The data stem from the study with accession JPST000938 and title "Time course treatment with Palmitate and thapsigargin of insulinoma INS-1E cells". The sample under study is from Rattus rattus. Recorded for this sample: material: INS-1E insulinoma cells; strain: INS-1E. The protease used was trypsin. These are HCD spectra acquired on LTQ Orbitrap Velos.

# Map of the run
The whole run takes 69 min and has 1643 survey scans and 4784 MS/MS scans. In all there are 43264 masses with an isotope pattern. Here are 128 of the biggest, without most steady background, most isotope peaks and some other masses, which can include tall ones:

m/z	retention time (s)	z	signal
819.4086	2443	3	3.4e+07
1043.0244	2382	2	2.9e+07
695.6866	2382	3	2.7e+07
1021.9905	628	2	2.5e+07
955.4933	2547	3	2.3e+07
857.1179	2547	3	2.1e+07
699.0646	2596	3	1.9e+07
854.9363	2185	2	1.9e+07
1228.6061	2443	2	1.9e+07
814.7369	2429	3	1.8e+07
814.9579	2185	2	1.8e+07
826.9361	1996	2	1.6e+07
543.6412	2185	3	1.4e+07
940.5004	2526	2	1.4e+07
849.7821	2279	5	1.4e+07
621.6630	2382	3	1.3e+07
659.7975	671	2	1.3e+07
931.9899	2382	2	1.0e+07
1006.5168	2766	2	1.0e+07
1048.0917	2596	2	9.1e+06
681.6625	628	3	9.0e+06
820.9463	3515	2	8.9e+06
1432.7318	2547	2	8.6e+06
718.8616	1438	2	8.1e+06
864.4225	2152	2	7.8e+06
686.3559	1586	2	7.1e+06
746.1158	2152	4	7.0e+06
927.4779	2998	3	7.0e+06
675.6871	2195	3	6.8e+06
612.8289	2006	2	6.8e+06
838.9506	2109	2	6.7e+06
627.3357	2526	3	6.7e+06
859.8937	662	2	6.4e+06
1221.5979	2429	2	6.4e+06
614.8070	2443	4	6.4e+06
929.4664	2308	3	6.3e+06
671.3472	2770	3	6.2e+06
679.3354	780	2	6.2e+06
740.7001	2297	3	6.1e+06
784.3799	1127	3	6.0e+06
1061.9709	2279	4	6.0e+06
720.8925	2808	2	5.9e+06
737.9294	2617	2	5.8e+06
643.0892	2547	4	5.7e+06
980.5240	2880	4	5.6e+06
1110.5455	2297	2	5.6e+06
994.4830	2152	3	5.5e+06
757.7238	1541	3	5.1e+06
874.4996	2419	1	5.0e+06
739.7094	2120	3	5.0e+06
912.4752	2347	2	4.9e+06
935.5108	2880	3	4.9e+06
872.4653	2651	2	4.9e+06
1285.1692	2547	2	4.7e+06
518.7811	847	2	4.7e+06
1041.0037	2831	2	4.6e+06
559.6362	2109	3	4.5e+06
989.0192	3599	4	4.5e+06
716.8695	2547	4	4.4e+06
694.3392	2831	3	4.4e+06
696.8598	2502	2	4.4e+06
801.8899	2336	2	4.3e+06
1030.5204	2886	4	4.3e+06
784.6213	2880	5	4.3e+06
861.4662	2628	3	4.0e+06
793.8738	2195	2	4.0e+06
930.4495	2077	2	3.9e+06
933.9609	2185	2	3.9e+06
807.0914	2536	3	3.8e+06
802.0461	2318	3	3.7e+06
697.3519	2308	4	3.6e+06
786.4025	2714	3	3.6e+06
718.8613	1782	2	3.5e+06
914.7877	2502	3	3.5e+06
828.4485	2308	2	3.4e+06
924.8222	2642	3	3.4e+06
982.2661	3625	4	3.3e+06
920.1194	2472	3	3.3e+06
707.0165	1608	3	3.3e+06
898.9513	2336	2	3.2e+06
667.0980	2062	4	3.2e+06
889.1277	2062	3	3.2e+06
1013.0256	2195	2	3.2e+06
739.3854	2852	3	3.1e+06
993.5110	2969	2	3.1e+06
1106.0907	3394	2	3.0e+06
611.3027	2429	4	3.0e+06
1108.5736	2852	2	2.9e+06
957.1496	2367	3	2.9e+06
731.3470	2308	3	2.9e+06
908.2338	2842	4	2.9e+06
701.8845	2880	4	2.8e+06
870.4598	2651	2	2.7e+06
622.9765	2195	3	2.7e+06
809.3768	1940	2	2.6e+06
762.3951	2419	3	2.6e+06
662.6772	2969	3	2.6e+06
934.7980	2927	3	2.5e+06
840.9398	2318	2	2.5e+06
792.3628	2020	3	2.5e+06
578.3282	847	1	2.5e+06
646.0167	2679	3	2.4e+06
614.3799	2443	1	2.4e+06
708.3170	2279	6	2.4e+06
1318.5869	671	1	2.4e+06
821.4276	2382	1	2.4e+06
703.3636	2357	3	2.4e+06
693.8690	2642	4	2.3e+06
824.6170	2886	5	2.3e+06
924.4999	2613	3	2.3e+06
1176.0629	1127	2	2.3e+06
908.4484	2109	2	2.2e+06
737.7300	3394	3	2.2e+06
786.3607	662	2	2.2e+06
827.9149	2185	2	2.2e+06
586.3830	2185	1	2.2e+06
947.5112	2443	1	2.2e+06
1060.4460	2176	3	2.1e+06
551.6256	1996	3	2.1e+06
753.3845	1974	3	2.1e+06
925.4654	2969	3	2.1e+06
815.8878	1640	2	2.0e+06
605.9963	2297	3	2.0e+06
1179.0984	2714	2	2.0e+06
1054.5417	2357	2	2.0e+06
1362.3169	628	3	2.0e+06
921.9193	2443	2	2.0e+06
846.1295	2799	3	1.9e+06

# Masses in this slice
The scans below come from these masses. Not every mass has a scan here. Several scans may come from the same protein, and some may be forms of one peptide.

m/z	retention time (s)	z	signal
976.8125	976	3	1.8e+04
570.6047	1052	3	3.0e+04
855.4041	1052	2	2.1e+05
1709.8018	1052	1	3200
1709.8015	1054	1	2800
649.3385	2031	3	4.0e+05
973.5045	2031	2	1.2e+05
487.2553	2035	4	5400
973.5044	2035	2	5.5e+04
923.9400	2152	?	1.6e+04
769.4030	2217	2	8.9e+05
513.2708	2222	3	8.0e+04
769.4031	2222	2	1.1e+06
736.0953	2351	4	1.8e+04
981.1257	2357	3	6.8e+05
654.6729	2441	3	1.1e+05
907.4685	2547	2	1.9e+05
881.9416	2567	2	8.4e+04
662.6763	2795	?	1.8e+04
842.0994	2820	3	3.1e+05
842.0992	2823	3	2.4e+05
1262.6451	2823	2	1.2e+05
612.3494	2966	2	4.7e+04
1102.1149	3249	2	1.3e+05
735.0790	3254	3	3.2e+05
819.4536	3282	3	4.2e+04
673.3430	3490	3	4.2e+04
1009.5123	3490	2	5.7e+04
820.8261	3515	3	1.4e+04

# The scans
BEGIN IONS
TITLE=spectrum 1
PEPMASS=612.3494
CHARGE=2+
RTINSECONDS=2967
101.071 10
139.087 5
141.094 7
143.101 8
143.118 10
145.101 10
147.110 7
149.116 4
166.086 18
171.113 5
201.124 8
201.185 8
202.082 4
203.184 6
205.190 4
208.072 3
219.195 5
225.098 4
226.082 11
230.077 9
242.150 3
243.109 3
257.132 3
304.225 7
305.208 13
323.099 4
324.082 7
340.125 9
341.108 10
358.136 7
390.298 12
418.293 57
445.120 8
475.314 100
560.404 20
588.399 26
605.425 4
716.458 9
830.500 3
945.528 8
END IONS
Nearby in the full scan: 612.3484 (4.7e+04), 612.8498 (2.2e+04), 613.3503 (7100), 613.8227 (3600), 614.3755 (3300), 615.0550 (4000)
Call: no peptide assigned

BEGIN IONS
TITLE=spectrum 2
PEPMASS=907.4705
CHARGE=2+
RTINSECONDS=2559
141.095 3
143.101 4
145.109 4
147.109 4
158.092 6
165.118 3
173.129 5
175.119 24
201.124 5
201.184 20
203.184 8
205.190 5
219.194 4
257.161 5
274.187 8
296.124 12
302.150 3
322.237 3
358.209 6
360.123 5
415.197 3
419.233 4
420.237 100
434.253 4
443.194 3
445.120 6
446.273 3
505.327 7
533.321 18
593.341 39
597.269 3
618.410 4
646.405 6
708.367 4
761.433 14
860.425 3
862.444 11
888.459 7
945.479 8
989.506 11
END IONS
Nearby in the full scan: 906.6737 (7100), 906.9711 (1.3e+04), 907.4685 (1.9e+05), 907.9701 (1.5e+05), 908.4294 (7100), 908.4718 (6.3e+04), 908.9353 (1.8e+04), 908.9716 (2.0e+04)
Call: (+304.21)-DIIDTPM(+15.99)DFATVR
Estimated probability: 0.99
Assignments: y1-NH3+ 158.09, internal-TV-CO 173.13, y1+ 175.12, internal-TV 201.12, y2-NH3+ 257.16, y2+ 274.19, y3-NH3+ 358.21, internal-PM(+15.99)D 360.12, internal-FATV 419.23, b1+ 420.24, y4+ 446.27, a2+ 505.33, b2+ 533.32, y5+ 593.34, a3+ 618.41, b3+ 646.41, y6+ 708.37, b4+ 761.43, y8-CH4SO+ 888.46, y9-CH4SO+ 989.51

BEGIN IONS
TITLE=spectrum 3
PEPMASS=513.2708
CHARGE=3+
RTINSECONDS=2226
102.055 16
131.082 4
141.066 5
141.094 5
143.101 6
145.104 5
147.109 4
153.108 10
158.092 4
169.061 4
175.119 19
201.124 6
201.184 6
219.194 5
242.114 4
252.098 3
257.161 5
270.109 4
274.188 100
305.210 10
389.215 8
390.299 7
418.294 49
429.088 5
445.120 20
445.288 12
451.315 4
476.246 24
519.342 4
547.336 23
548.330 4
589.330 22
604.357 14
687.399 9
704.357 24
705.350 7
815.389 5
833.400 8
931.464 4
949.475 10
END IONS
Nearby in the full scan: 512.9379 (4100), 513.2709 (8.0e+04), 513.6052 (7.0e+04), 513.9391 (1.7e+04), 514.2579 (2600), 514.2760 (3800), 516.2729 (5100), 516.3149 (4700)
Call: (+304.21)-LEGTEDLSDVR
Estimated probability: 0.99
Assignments: E immonium 102.06, y1-NH3+ 158.09, y1+ 175.12, internal-LS 201.12, y2-NH3+ 257.16, y2+ 274.19, intact tag 305.21, y3+ 389.22, a1+ 390.30, b1+ 418.29, y4+ 476.25, a2+ 519.34, b2+ 547.34, b2+ isotope 548.33, y5+ 589.33, b3+ 604.36, b4-H2O+ 687.40, y6+ 704.36, y6+ isotope 705.35, y7-H2O+ 815.39, y7+ 833.40, b6-H2O+ 931.46, b6+ 949.48

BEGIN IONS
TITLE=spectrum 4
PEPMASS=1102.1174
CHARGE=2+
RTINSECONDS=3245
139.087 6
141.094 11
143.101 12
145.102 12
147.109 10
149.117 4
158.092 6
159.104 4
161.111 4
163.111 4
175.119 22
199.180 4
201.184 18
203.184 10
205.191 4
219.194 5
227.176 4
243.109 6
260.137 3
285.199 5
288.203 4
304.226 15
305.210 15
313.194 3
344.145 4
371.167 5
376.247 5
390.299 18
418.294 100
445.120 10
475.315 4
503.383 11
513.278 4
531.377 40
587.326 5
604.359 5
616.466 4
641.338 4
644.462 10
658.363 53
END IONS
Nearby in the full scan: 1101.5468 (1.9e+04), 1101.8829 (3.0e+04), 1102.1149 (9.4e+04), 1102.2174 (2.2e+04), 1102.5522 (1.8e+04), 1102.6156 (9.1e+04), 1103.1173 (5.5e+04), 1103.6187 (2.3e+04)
Call: (+304.21)-LLILDDATSALDAGNQLR
Estimated probability: 0.90
Assignments: y1-NH3+ 158.09, y1+ 175.12, internal-LI-CO 199.18, internal-LI 227.18, internal-NQ 243.11, y2+ 288.20, intact tag 305.21, internal-LDD 344.15, internal-AGNQ 371.17, a1+ 390.30, b1+ 418.29, a2+ 503.38, y4-NH3+ 513.28, b2+ 531.38, y5+ 587.33, a3+ 616.47, y6-NH3+ 641.34, b3+ 644.46, y6+ 658.36

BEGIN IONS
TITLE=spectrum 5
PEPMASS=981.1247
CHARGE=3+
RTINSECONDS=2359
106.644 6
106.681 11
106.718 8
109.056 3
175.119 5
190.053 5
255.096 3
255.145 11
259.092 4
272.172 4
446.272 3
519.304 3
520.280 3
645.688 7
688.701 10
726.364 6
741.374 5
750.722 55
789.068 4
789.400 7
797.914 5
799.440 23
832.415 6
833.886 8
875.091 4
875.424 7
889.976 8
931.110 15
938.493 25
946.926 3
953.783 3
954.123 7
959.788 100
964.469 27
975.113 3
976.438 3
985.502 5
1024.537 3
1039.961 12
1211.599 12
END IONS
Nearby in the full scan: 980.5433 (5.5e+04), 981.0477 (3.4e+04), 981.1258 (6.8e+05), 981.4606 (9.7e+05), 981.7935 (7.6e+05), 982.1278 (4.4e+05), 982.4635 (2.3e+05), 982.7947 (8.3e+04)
Call: (+42.01)-M(+15.99)EEEDGEERALLGGRPEADSALQGAPR
Estimated probability: 0.90
Assignments: y1+ 175.12, b1+ 190.05, b2-CH4SO+ 255.10, y2-NH3+ 255.15, y2+ 272.17, y15++ 741.37, y16-NH3++ 789.40, y16++ 797.91, y8+ 799.44, y25+++ 875.09, y25+++ isotope 875.42, y18++ 889.98, precursor-CH4SO+++ 959.79, precursor-H2O+++ 975.11, y10+ 985.50, y12+ 1211.60

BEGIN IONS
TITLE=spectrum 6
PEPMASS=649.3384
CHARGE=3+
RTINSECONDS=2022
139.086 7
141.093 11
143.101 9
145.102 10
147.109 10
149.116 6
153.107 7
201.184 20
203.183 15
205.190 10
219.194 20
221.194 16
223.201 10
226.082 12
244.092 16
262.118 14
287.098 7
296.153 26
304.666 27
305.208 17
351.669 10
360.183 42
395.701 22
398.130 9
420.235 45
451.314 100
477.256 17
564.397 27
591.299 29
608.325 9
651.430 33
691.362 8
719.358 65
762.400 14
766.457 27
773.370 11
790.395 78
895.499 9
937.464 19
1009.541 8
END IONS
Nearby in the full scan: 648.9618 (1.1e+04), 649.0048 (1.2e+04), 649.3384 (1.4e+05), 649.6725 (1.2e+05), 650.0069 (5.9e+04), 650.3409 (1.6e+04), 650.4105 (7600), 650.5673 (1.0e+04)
Call: (+304.21)-N(+0.98)GNQAFNEDSLK(+304.21)
Estimated probability: 0.99
Assignments: internal-NE-H2O 226.08, internal-NE 244.09, internal-FN 262.12, intact tag 305.21, b1+ 420.24, y1+ 451.31, b2+ 477.26, y2+ 564.40, b3+ 591.30, y3+ 651.43, a4+ 691.36, b4+ 719.36, a5+ 762.40, y4+ 766.46, b5-NH3+ 773.37, b5+ 790.40, y5+ 895.50, b6+ 937.46, y6+ 1009.54

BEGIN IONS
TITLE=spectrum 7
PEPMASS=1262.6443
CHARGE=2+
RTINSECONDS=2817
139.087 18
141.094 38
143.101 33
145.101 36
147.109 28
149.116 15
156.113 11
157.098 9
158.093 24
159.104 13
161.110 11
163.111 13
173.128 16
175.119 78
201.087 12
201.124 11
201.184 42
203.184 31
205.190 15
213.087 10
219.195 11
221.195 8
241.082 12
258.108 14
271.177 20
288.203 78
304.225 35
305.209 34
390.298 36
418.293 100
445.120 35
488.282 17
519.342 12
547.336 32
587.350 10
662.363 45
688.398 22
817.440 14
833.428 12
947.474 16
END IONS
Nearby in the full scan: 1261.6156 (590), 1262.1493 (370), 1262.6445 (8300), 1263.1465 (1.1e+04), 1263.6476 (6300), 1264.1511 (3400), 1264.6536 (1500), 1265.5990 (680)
Call: (+304.21)-IEDGNNFGVSIQEETVAELR
Estimated probability: 0.99
Assignments: internal-GV 157.10, y1-NH3+ 158.09, internal-SI-CO 173.13, y1+ 175.12, internal-AE 201.09, internal-SI 201.12, internal-QE 258.11, y2-NH3+ 271.18, y2+ 288.20, intact tag 305.21, a1+ 390.30, b1+ 418.29, y4+ 488.28, a2+ 519.34, b2+ 547.34, y5+ 587.35, b3+ 662.36, y6+ 688.40, y7+ 817.44, b5+ 833.43, b6+ 947.47

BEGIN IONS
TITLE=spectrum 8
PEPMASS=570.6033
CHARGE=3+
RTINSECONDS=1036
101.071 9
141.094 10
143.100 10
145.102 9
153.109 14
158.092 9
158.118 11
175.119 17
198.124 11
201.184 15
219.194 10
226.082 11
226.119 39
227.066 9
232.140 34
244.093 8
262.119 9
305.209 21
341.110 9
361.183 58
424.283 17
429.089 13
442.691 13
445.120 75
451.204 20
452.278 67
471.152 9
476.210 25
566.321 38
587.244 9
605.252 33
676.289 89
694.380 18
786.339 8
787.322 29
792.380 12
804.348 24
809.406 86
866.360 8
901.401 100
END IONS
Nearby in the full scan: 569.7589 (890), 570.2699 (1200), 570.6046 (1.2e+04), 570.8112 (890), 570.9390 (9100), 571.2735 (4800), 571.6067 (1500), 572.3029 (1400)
Call: (+304.21)-FNQDPQAEDEGR
Estimated probability: 0.99
Assignments: Q immonium 101.07, y1-NH3+ 158.09, y1+ 175.12, internal-PQ-CO 198.12, internal-PQ 226.12, y2+ 232.14, internal-QD 244.09, intact tag 305.21, y3+ 361.18, a1+ 424.28, y8-NH3++ 442.69, y8++ 451.20, b1+ 452.28, y4+ 476.21, b2+ 566.32, y5-H2O+ 587.24, y5+ 605.25, y6+ 676.29, b3+ 694.38, y7-H2O+ 786.34, y7-NH3+ 787.32, b4-NH3+ 792.38, y7+ 804.35, b4+ 809.41, y8+ 901.40

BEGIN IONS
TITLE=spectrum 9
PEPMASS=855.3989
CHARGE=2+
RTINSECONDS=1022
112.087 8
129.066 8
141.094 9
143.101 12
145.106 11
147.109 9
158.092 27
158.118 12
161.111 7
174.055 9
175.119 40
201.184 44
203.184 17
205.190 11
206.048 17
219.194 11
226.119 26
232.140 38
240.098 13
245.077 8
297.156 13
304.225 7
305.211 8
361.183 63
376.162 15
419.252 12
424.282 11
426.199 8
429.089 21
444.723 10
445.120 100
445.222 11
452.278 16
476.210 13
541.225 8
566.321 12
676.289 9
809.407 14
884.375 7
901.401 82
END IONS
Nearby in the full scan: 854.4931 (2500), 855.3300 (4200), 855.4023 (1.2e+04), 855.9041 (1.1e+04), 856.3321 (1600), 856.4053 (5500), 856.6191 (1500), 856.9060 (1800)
The same neutral mass as scan 8, at another charge and at about the same time. The peaks in common include that scan's b2+, b4+, y1+, y2+, y3+, y4+, y6+ and y8+.
Call: (+304.21)-FNQDPQAEDEGR
Estimated probability: 0.90
Assignments: R-NH3 immonium 112.09, y1-NH3+ 158.09, y1+ 175.12, internal-PQ 226.12, y2+ 232.14, internal-ED 245.08, internal-PQA 297.16, intact tag 305.21, y3+ 361.18, a1+ 424.28, internal-PQAE 426.20, b1+ 452.28, y4+ 476.21, internal-PQAED 541.23, b2+ 566.32, y6+ 676.29, b4+ 809.41, y8-NH3+ 884.38, y8+ 901.40

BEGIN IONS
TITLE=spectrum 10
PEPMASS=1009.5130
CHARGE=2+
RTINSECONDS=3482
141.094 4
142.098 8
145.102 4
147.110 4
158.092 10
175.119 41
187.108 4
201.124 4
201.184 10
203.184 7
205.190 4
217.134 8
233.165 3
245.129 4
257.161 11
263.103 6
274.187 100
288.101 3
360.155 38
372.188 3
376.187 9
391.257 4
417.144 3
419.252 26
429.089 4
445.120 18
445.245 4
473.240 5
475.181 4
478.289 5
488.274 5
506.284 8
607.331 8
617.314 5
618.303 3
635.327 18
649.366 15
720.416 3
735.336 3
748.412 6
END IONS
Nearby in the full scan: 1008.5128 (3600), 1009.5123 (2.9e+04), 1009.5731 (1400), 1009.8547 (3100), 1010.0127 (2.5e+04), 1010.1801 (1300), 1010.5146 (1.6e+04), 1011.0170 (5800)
Call: (+304.21)-NSELFDPFDLFDVR
Estimated probability: 0.99
Assignments: y1-NH3+ 158.09, y1+ 175.12, internal-PF-CO 217.13, internal-PF 245.13, y2-NH3+ 257.16, internal-FD 263.10, y2+ 274.19, internal-FDP 360.16, y3-NH3+ 372.19, internal-LFD 376.19, a1+ 391.26, b1+ 419.25, internal-LFDP 473.24, internal-DPFD 475.18, a2+ 478.29, b2-H2O+ 488.27, b2+ 506.28, a3+ 607.33, b3-H2O+ 617.31, b3-NH3+ 618.30, b3+ 635.33, y5+ 649.37, a4+ 720.42, internal-PFDLFD 735.34, b4+ 748.41

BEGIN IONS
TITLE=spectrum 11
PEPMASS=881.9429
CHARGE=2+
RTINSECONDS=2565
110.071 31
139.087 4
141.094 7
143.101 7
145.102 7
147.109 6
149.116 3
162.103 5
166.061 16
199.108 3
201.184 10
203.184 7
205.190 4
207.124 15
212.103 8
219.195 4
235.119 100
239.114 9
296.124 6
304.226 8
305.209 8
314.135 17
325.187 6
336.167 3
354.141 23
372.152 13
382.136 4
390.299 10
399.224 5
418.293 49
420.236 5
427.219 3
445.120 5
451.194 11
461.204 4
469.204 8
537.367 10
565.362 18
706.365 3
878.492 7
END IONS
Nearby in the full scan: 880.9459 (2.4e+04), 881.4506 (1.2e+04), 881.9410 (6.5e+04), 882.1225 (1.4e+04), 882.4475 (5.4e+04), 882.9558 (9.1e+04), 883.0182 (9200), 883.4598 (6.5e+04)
Call: (+304.21)-LFPTDITSDPHTD
Estimated probability: 0.90
Assignments: H immonium 110.07, internal-PTD-H2O 296.12, intact tag 305.21, internal-PTD 314.14, internal-PHT 336.17, y3-H2O+ 354.14, y3+ 372.15, a1+ 390.30, b1+ 418.29, internal-PTDI 427.22, y4-H2O+ 451.19, internal-FPTD 461.20, y4+ 469.20, a2+ 537.37, b2+ 565.36, b5+ 878.49

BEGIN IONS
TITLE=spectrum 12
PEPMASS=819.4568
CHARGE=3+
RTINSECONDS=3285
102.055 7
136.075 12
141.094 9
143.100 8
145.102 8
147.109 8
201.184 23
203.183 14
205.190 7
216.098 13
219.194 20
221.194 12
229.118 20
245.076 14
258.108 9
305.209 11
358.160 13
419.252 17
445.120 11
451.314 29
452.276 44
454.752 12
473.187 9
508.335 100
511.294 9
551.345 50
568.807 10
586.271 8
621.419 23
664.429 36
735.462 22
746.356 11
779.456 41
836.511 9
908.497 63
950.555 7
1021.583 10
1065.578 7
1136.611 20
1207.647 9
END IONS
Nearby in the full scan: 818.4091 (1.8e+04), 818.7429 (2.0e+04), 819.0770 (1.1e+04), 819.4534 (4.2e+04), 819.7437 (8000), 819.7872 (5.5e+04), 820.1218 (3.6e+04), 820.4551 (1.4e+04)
Call: (+304.21)-FVLDEIDAALDNTNIGK(+304.21)
Estimated probability: 0.99
Assignments: E immonium 102.06, internal-NT 216.10, internal-LD 229.12, internal-DE 245.08, internal-DAA 258.11, intact tag 305.21, internal-LDE 358.16, y1+ 451.31, b1+ 452.28, internal-DEID 473.19, y2+ 508.34, b2+ 551.35, y3+ 621.42, b3+ 664.43, y4+ 735.46, b4+ 779.46, y5+ 836.51, b5+ 908.50, y6+ 950.56, b6+ 1021.58, y7+ 1065.58, b7+ 1136.61, b8+ 1207.65

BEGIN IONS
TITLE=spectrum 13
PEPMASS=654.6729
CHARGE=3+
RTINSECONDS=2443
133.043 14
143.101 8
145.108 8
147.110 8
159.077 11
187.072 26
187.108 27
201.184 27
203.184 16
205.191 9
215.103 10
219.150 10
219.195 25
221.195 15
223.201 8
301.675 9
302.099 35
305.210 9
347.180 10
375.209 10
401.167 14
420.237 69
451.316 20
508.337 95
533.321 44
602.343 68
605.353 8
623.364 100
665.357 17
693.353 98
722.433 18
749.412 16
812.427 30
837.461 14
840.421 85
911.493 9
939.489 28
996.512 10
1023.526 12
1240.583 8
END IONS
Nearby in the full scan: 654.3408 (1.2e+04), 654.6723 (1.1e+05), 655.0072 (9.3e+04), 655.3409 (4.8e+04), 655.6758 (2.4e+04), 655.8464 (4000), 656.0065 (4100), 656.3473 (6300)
Call: (+304.21)-DLC(+57.02)FVGEDVDGK(+304.21)
Estimated probability: 0.99
Assignments: C(cam) immonium 133.04, internal-GE-CO 159.08, internal-GE 187.07, internal-DV-CO 187.11, internal-DV 215.10, internal-GED 302.10, intact tag 305.21, internal-VGED 401.17, b1+ 420.24, y1+ 451.32, y2+ 508.34, b2+ 533.32, y3-H2O+ 605.35, y3+ 623.36, a3+ 665.36, b3+ 693.35, y4+ 722.43, a4+ 812.43, y5+ 837.46, b4+ 840.42, a5+ 911.49, b5+ 939.49, b6+ 996.51, y7+ 1023.53, b8+ 1240.58

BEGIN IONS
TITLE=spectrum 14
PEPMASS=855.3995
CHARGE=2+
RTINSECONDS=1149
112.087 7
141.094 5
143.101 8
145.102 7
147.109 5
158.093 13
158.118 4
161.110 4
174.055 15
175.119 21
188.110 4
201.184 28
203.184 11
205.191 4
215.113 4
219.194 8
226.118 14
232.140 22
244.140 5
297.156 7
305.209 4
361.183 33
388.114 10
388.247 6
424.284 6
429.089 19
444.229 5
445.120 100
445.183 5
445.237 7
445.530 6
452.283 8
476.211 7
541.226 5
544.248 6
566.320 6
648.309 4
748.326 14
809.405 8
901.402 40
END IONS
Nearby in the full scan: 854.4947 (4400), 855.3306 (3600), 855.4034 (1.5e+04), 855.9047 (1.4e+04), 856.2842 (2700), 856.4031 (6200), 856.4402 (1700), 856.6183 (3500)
Same precursor as scan 9, but 2 min later. Shared peaks include that scan's b1+, b2+, b4+, y1+, y2+, y3+, y4+ and y8+.
Call: (+304.21)-FNQDPQAEDEGR
Estimated probability: 0.90
Assignments: R-NH3 immonium 112.09, y1-NH3+ 158.09, y1+ 175.12, y2-NH3+ 215.11, y2+ 232.14, internal-PQA 297.16, intact tag 305.21, y3+ 361.18, a1+ 424.28, b1+ 452.28, y4+ 476.21, internal-PQAED 541.23, b2+ 566.32, b4+ 809.41, y8+ 901.40

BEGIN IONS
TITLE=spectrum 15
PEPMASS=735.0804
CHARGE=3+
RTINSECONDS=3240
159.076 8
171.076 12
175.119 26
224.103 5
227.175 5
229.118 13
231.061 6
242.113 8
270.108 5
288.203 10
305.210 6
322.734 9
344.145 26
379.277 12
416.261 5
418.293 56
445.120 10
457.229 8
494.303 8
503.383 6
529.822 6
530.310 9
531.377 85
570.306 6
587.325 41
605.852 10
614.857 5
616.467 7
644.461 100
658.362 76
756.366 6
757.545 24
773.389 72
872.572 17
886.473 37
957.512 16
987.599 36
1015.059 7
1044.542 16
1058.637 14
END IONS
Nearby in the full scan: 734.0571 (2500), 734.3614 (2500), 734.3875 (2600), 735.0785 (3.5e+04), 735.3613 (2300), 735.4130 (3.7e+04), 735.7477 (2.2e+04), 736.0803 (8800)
Same neutral mass as scan 4, at another charge and at about the same time. Shared peaks include scan 4's b1+, b2+, b3+, y1+, y2+, y5+ and y6+.
Call: (+304.21)-LLILDDATSALDAGNQLR
Estimated probability: 0.99
Assignments: internal-SA 159.08, y1+ 175.12, internal-LI 227.18, internal-LD 229.12, internal-DD 231.06, y2+ 288.20, intact tag 305.21, internal-LDD 344.15, y3+ 416.26, b1+ 418.29, internal-ILDD 457.23, a2+ 503.38, b2+ 531.38, y5+ 587.33, a3+ 616.47, b3+ 644.46, y6+ 658.36, y7-NH3+ 756.37, b4+ 757.55, y7+ 773.39, b5+ 872.57, y8+ 886.47, y9+ 957.51, b6+ 987.60, y10+ 1044.54, b7+ 1058.64

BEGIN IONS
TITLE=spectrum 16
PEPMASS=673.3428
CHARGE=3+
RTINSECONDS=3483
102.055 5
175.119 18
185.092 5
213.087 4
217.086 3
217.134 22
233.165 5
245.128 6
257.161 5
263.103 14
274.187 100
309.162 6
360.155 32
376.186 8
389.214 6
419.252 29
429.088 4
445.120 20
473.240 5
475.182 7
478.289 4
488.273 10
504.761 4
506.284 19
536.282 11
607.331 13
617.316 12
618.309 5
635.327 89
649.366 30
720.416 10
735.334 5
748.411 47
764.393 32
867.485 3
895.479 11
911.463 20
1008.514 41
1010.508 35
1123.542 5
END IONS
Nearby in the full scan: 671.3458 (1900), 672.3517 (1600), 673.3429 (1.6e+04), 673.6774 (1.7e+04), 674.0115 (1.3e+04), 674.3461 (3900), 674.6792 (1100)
Same neutral mass as scan 10, at another charge and at about the same time. Shared peaks include that scan's b1+, b2+, b3+, b4+, y1+, y2+ and y5+.
Call: (+304.21)-NSELFDPFDLFDVR
Estimated probability: 0.99
Assignments: E immonium 102.06, y1+ 175.12, internal-DP-CO 185.09, internal-DP 213.09, internal-SE 217.09, internal-PF-CO 217.13, internal-PF 245.13, y2-NH3+ 257.16, internal-FD 263.10, y2+ 274.19, internal-FDP 360.16, internal-LFD 376.19, y3+ 389.21, b1+ 419.25, internal-LFDP 473.24, internal-DPFD 475.18, a2+ 478.29, b2-H2O+ 488.27, y8++ 504.76, b2+ 506.28, y4+ 536.28, a3+ 607.33, b3-H2O+ 617.32, b3-NH3+ 618.31, b3+ 635.33, y5+ 649.37, a4+ 720.42, internal-PFDLFD 735.33, b4+ 748.41, y6+ 764.39, a5+ 867.49, b5+ 895.48, y7+ 911.46, y8+ 1008.51, b6+ 1010.51, y9+ 1123.54

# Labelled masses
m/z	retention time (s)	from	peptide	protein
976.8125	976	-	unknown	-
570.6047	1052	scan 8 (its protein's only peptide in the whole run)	(+304.21)-FNQDPQAEDEGR	Ate1 (rests on one peptide)
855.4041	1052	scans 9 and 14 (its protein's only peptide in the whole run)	(+304.21)-FNQDPQAEDEGR	Ate1 (rests on one peptide)
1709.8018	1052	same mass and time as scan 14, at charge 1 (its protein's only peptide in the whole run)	(+304.21)-FNQDPQAEDEGR	Ate1 (rests on one peptide)
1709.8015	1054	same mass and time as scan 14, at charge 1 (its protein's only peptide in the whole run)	(+304.21)-FNQDPQAEDEGR	Ate1 (rests on one peptide)
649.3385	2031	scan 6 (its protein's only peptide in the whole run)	(+304.21)-N(+0.98)GNQAFNEDSLK(+304.21)	Lamtor2 (rests on one peptide)
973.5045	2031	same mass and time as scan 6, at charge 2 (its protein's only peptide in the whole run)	(+304.21)-N(+0.98)GNQAFNEDSLK(+304.21)	Lamtor2 (rests on one peptide)
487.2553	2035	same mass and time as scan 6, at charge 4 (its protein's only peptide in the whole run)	(+304.21)-N(+0.98)GNQAFNEDSLK(+304.21)	Lamtor2 (rests on one peptide)
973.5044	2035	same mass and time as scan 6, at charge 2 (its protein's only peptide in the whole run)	(+304.21)-N(+0.98)GNQAFNEDSLK(+304.21)	Lamtor2 (rests on one peptide)
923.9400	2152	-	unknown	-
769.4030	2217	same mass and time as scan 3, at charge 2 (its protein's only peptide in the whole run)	(+304.21)-LEGTEDLSDVR	Ncaph (rests on one peptide)
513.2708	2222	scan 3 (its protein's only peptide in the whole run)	(+304.21)-LEGTEDLSDVR	Ncaph (rests on one peptide)
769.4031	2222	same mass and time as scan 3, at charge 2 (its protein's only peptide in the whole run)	(+304.21)-LEGTEDLSDVR	Ncaph (rests on one peptide)
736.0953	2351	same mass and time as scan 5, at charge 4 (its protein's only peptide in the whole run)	(+42.01)-M(+15.99)EEEDGEERALLGGRPEADSALQGAPR	Mfsd1 (rests on one peptide)
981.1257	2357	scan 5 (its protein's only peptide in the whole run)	(+42.01)-M(+15.99)EEEDGEERALLGGRPEADSALQGAPR	Mfsd1 (rests on one peptide)
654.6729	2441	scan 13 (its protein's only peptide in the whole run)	(+304.21)-DLC(+57.02)FVGEDVDGK(+304.21)	Ctps2 (rests on one peptide)
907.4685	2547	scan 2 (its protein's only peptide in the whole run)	(+304.21)-DIIDTPM(+15.99)DFATVR	Phip (rests on one peptide)
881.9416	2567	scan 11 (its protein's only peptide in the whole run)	(+304.21)-LFPTDITSDPHTD	Gtpbp6 (rests on one peptide)
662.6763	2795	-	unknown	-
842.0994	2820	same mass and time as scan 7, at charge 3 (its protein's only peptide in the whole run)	(+304.21)-IEDGNNFGVSIQEETVAELR	Psme3 (rests on one peptide)
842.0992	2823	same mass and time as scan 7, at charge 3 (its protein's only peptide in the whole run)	(+304.21)-IEDGNNFGVSIQEETVAELR	Psme3 (rests on one peptide)
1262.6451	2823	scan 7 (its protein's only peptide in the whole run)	(+304.21)-IEDGNNFGVSIQEETVAELR	Psme3 (rests on one peptide)
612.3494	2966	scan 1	unknown	-
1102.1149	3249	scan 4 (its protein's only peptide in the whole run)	(+304.21)-LLILDDATSALDAGNQLR	Tap1 (rests on one peptide)
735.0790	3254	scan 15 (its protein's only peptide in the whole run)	(+304.21)-LLILDDATSALDAGNQLR	Tap1 (rests on one peptide)
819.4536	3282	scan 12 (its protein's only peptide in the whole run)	(+304.21)-FVLDEIDAALDNTNIGK(+304.21)	Smc1a (rests on one peptide)
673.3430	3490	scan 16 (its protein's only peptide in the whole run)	(+304.21)-NSELFDPFDLFDVR	Vav2 (rests on one peptide)
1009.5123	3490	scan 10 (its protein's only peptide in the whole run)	(+304.21)-NSELFDPFDLFDVR	Vav2 (rests on one peptide)
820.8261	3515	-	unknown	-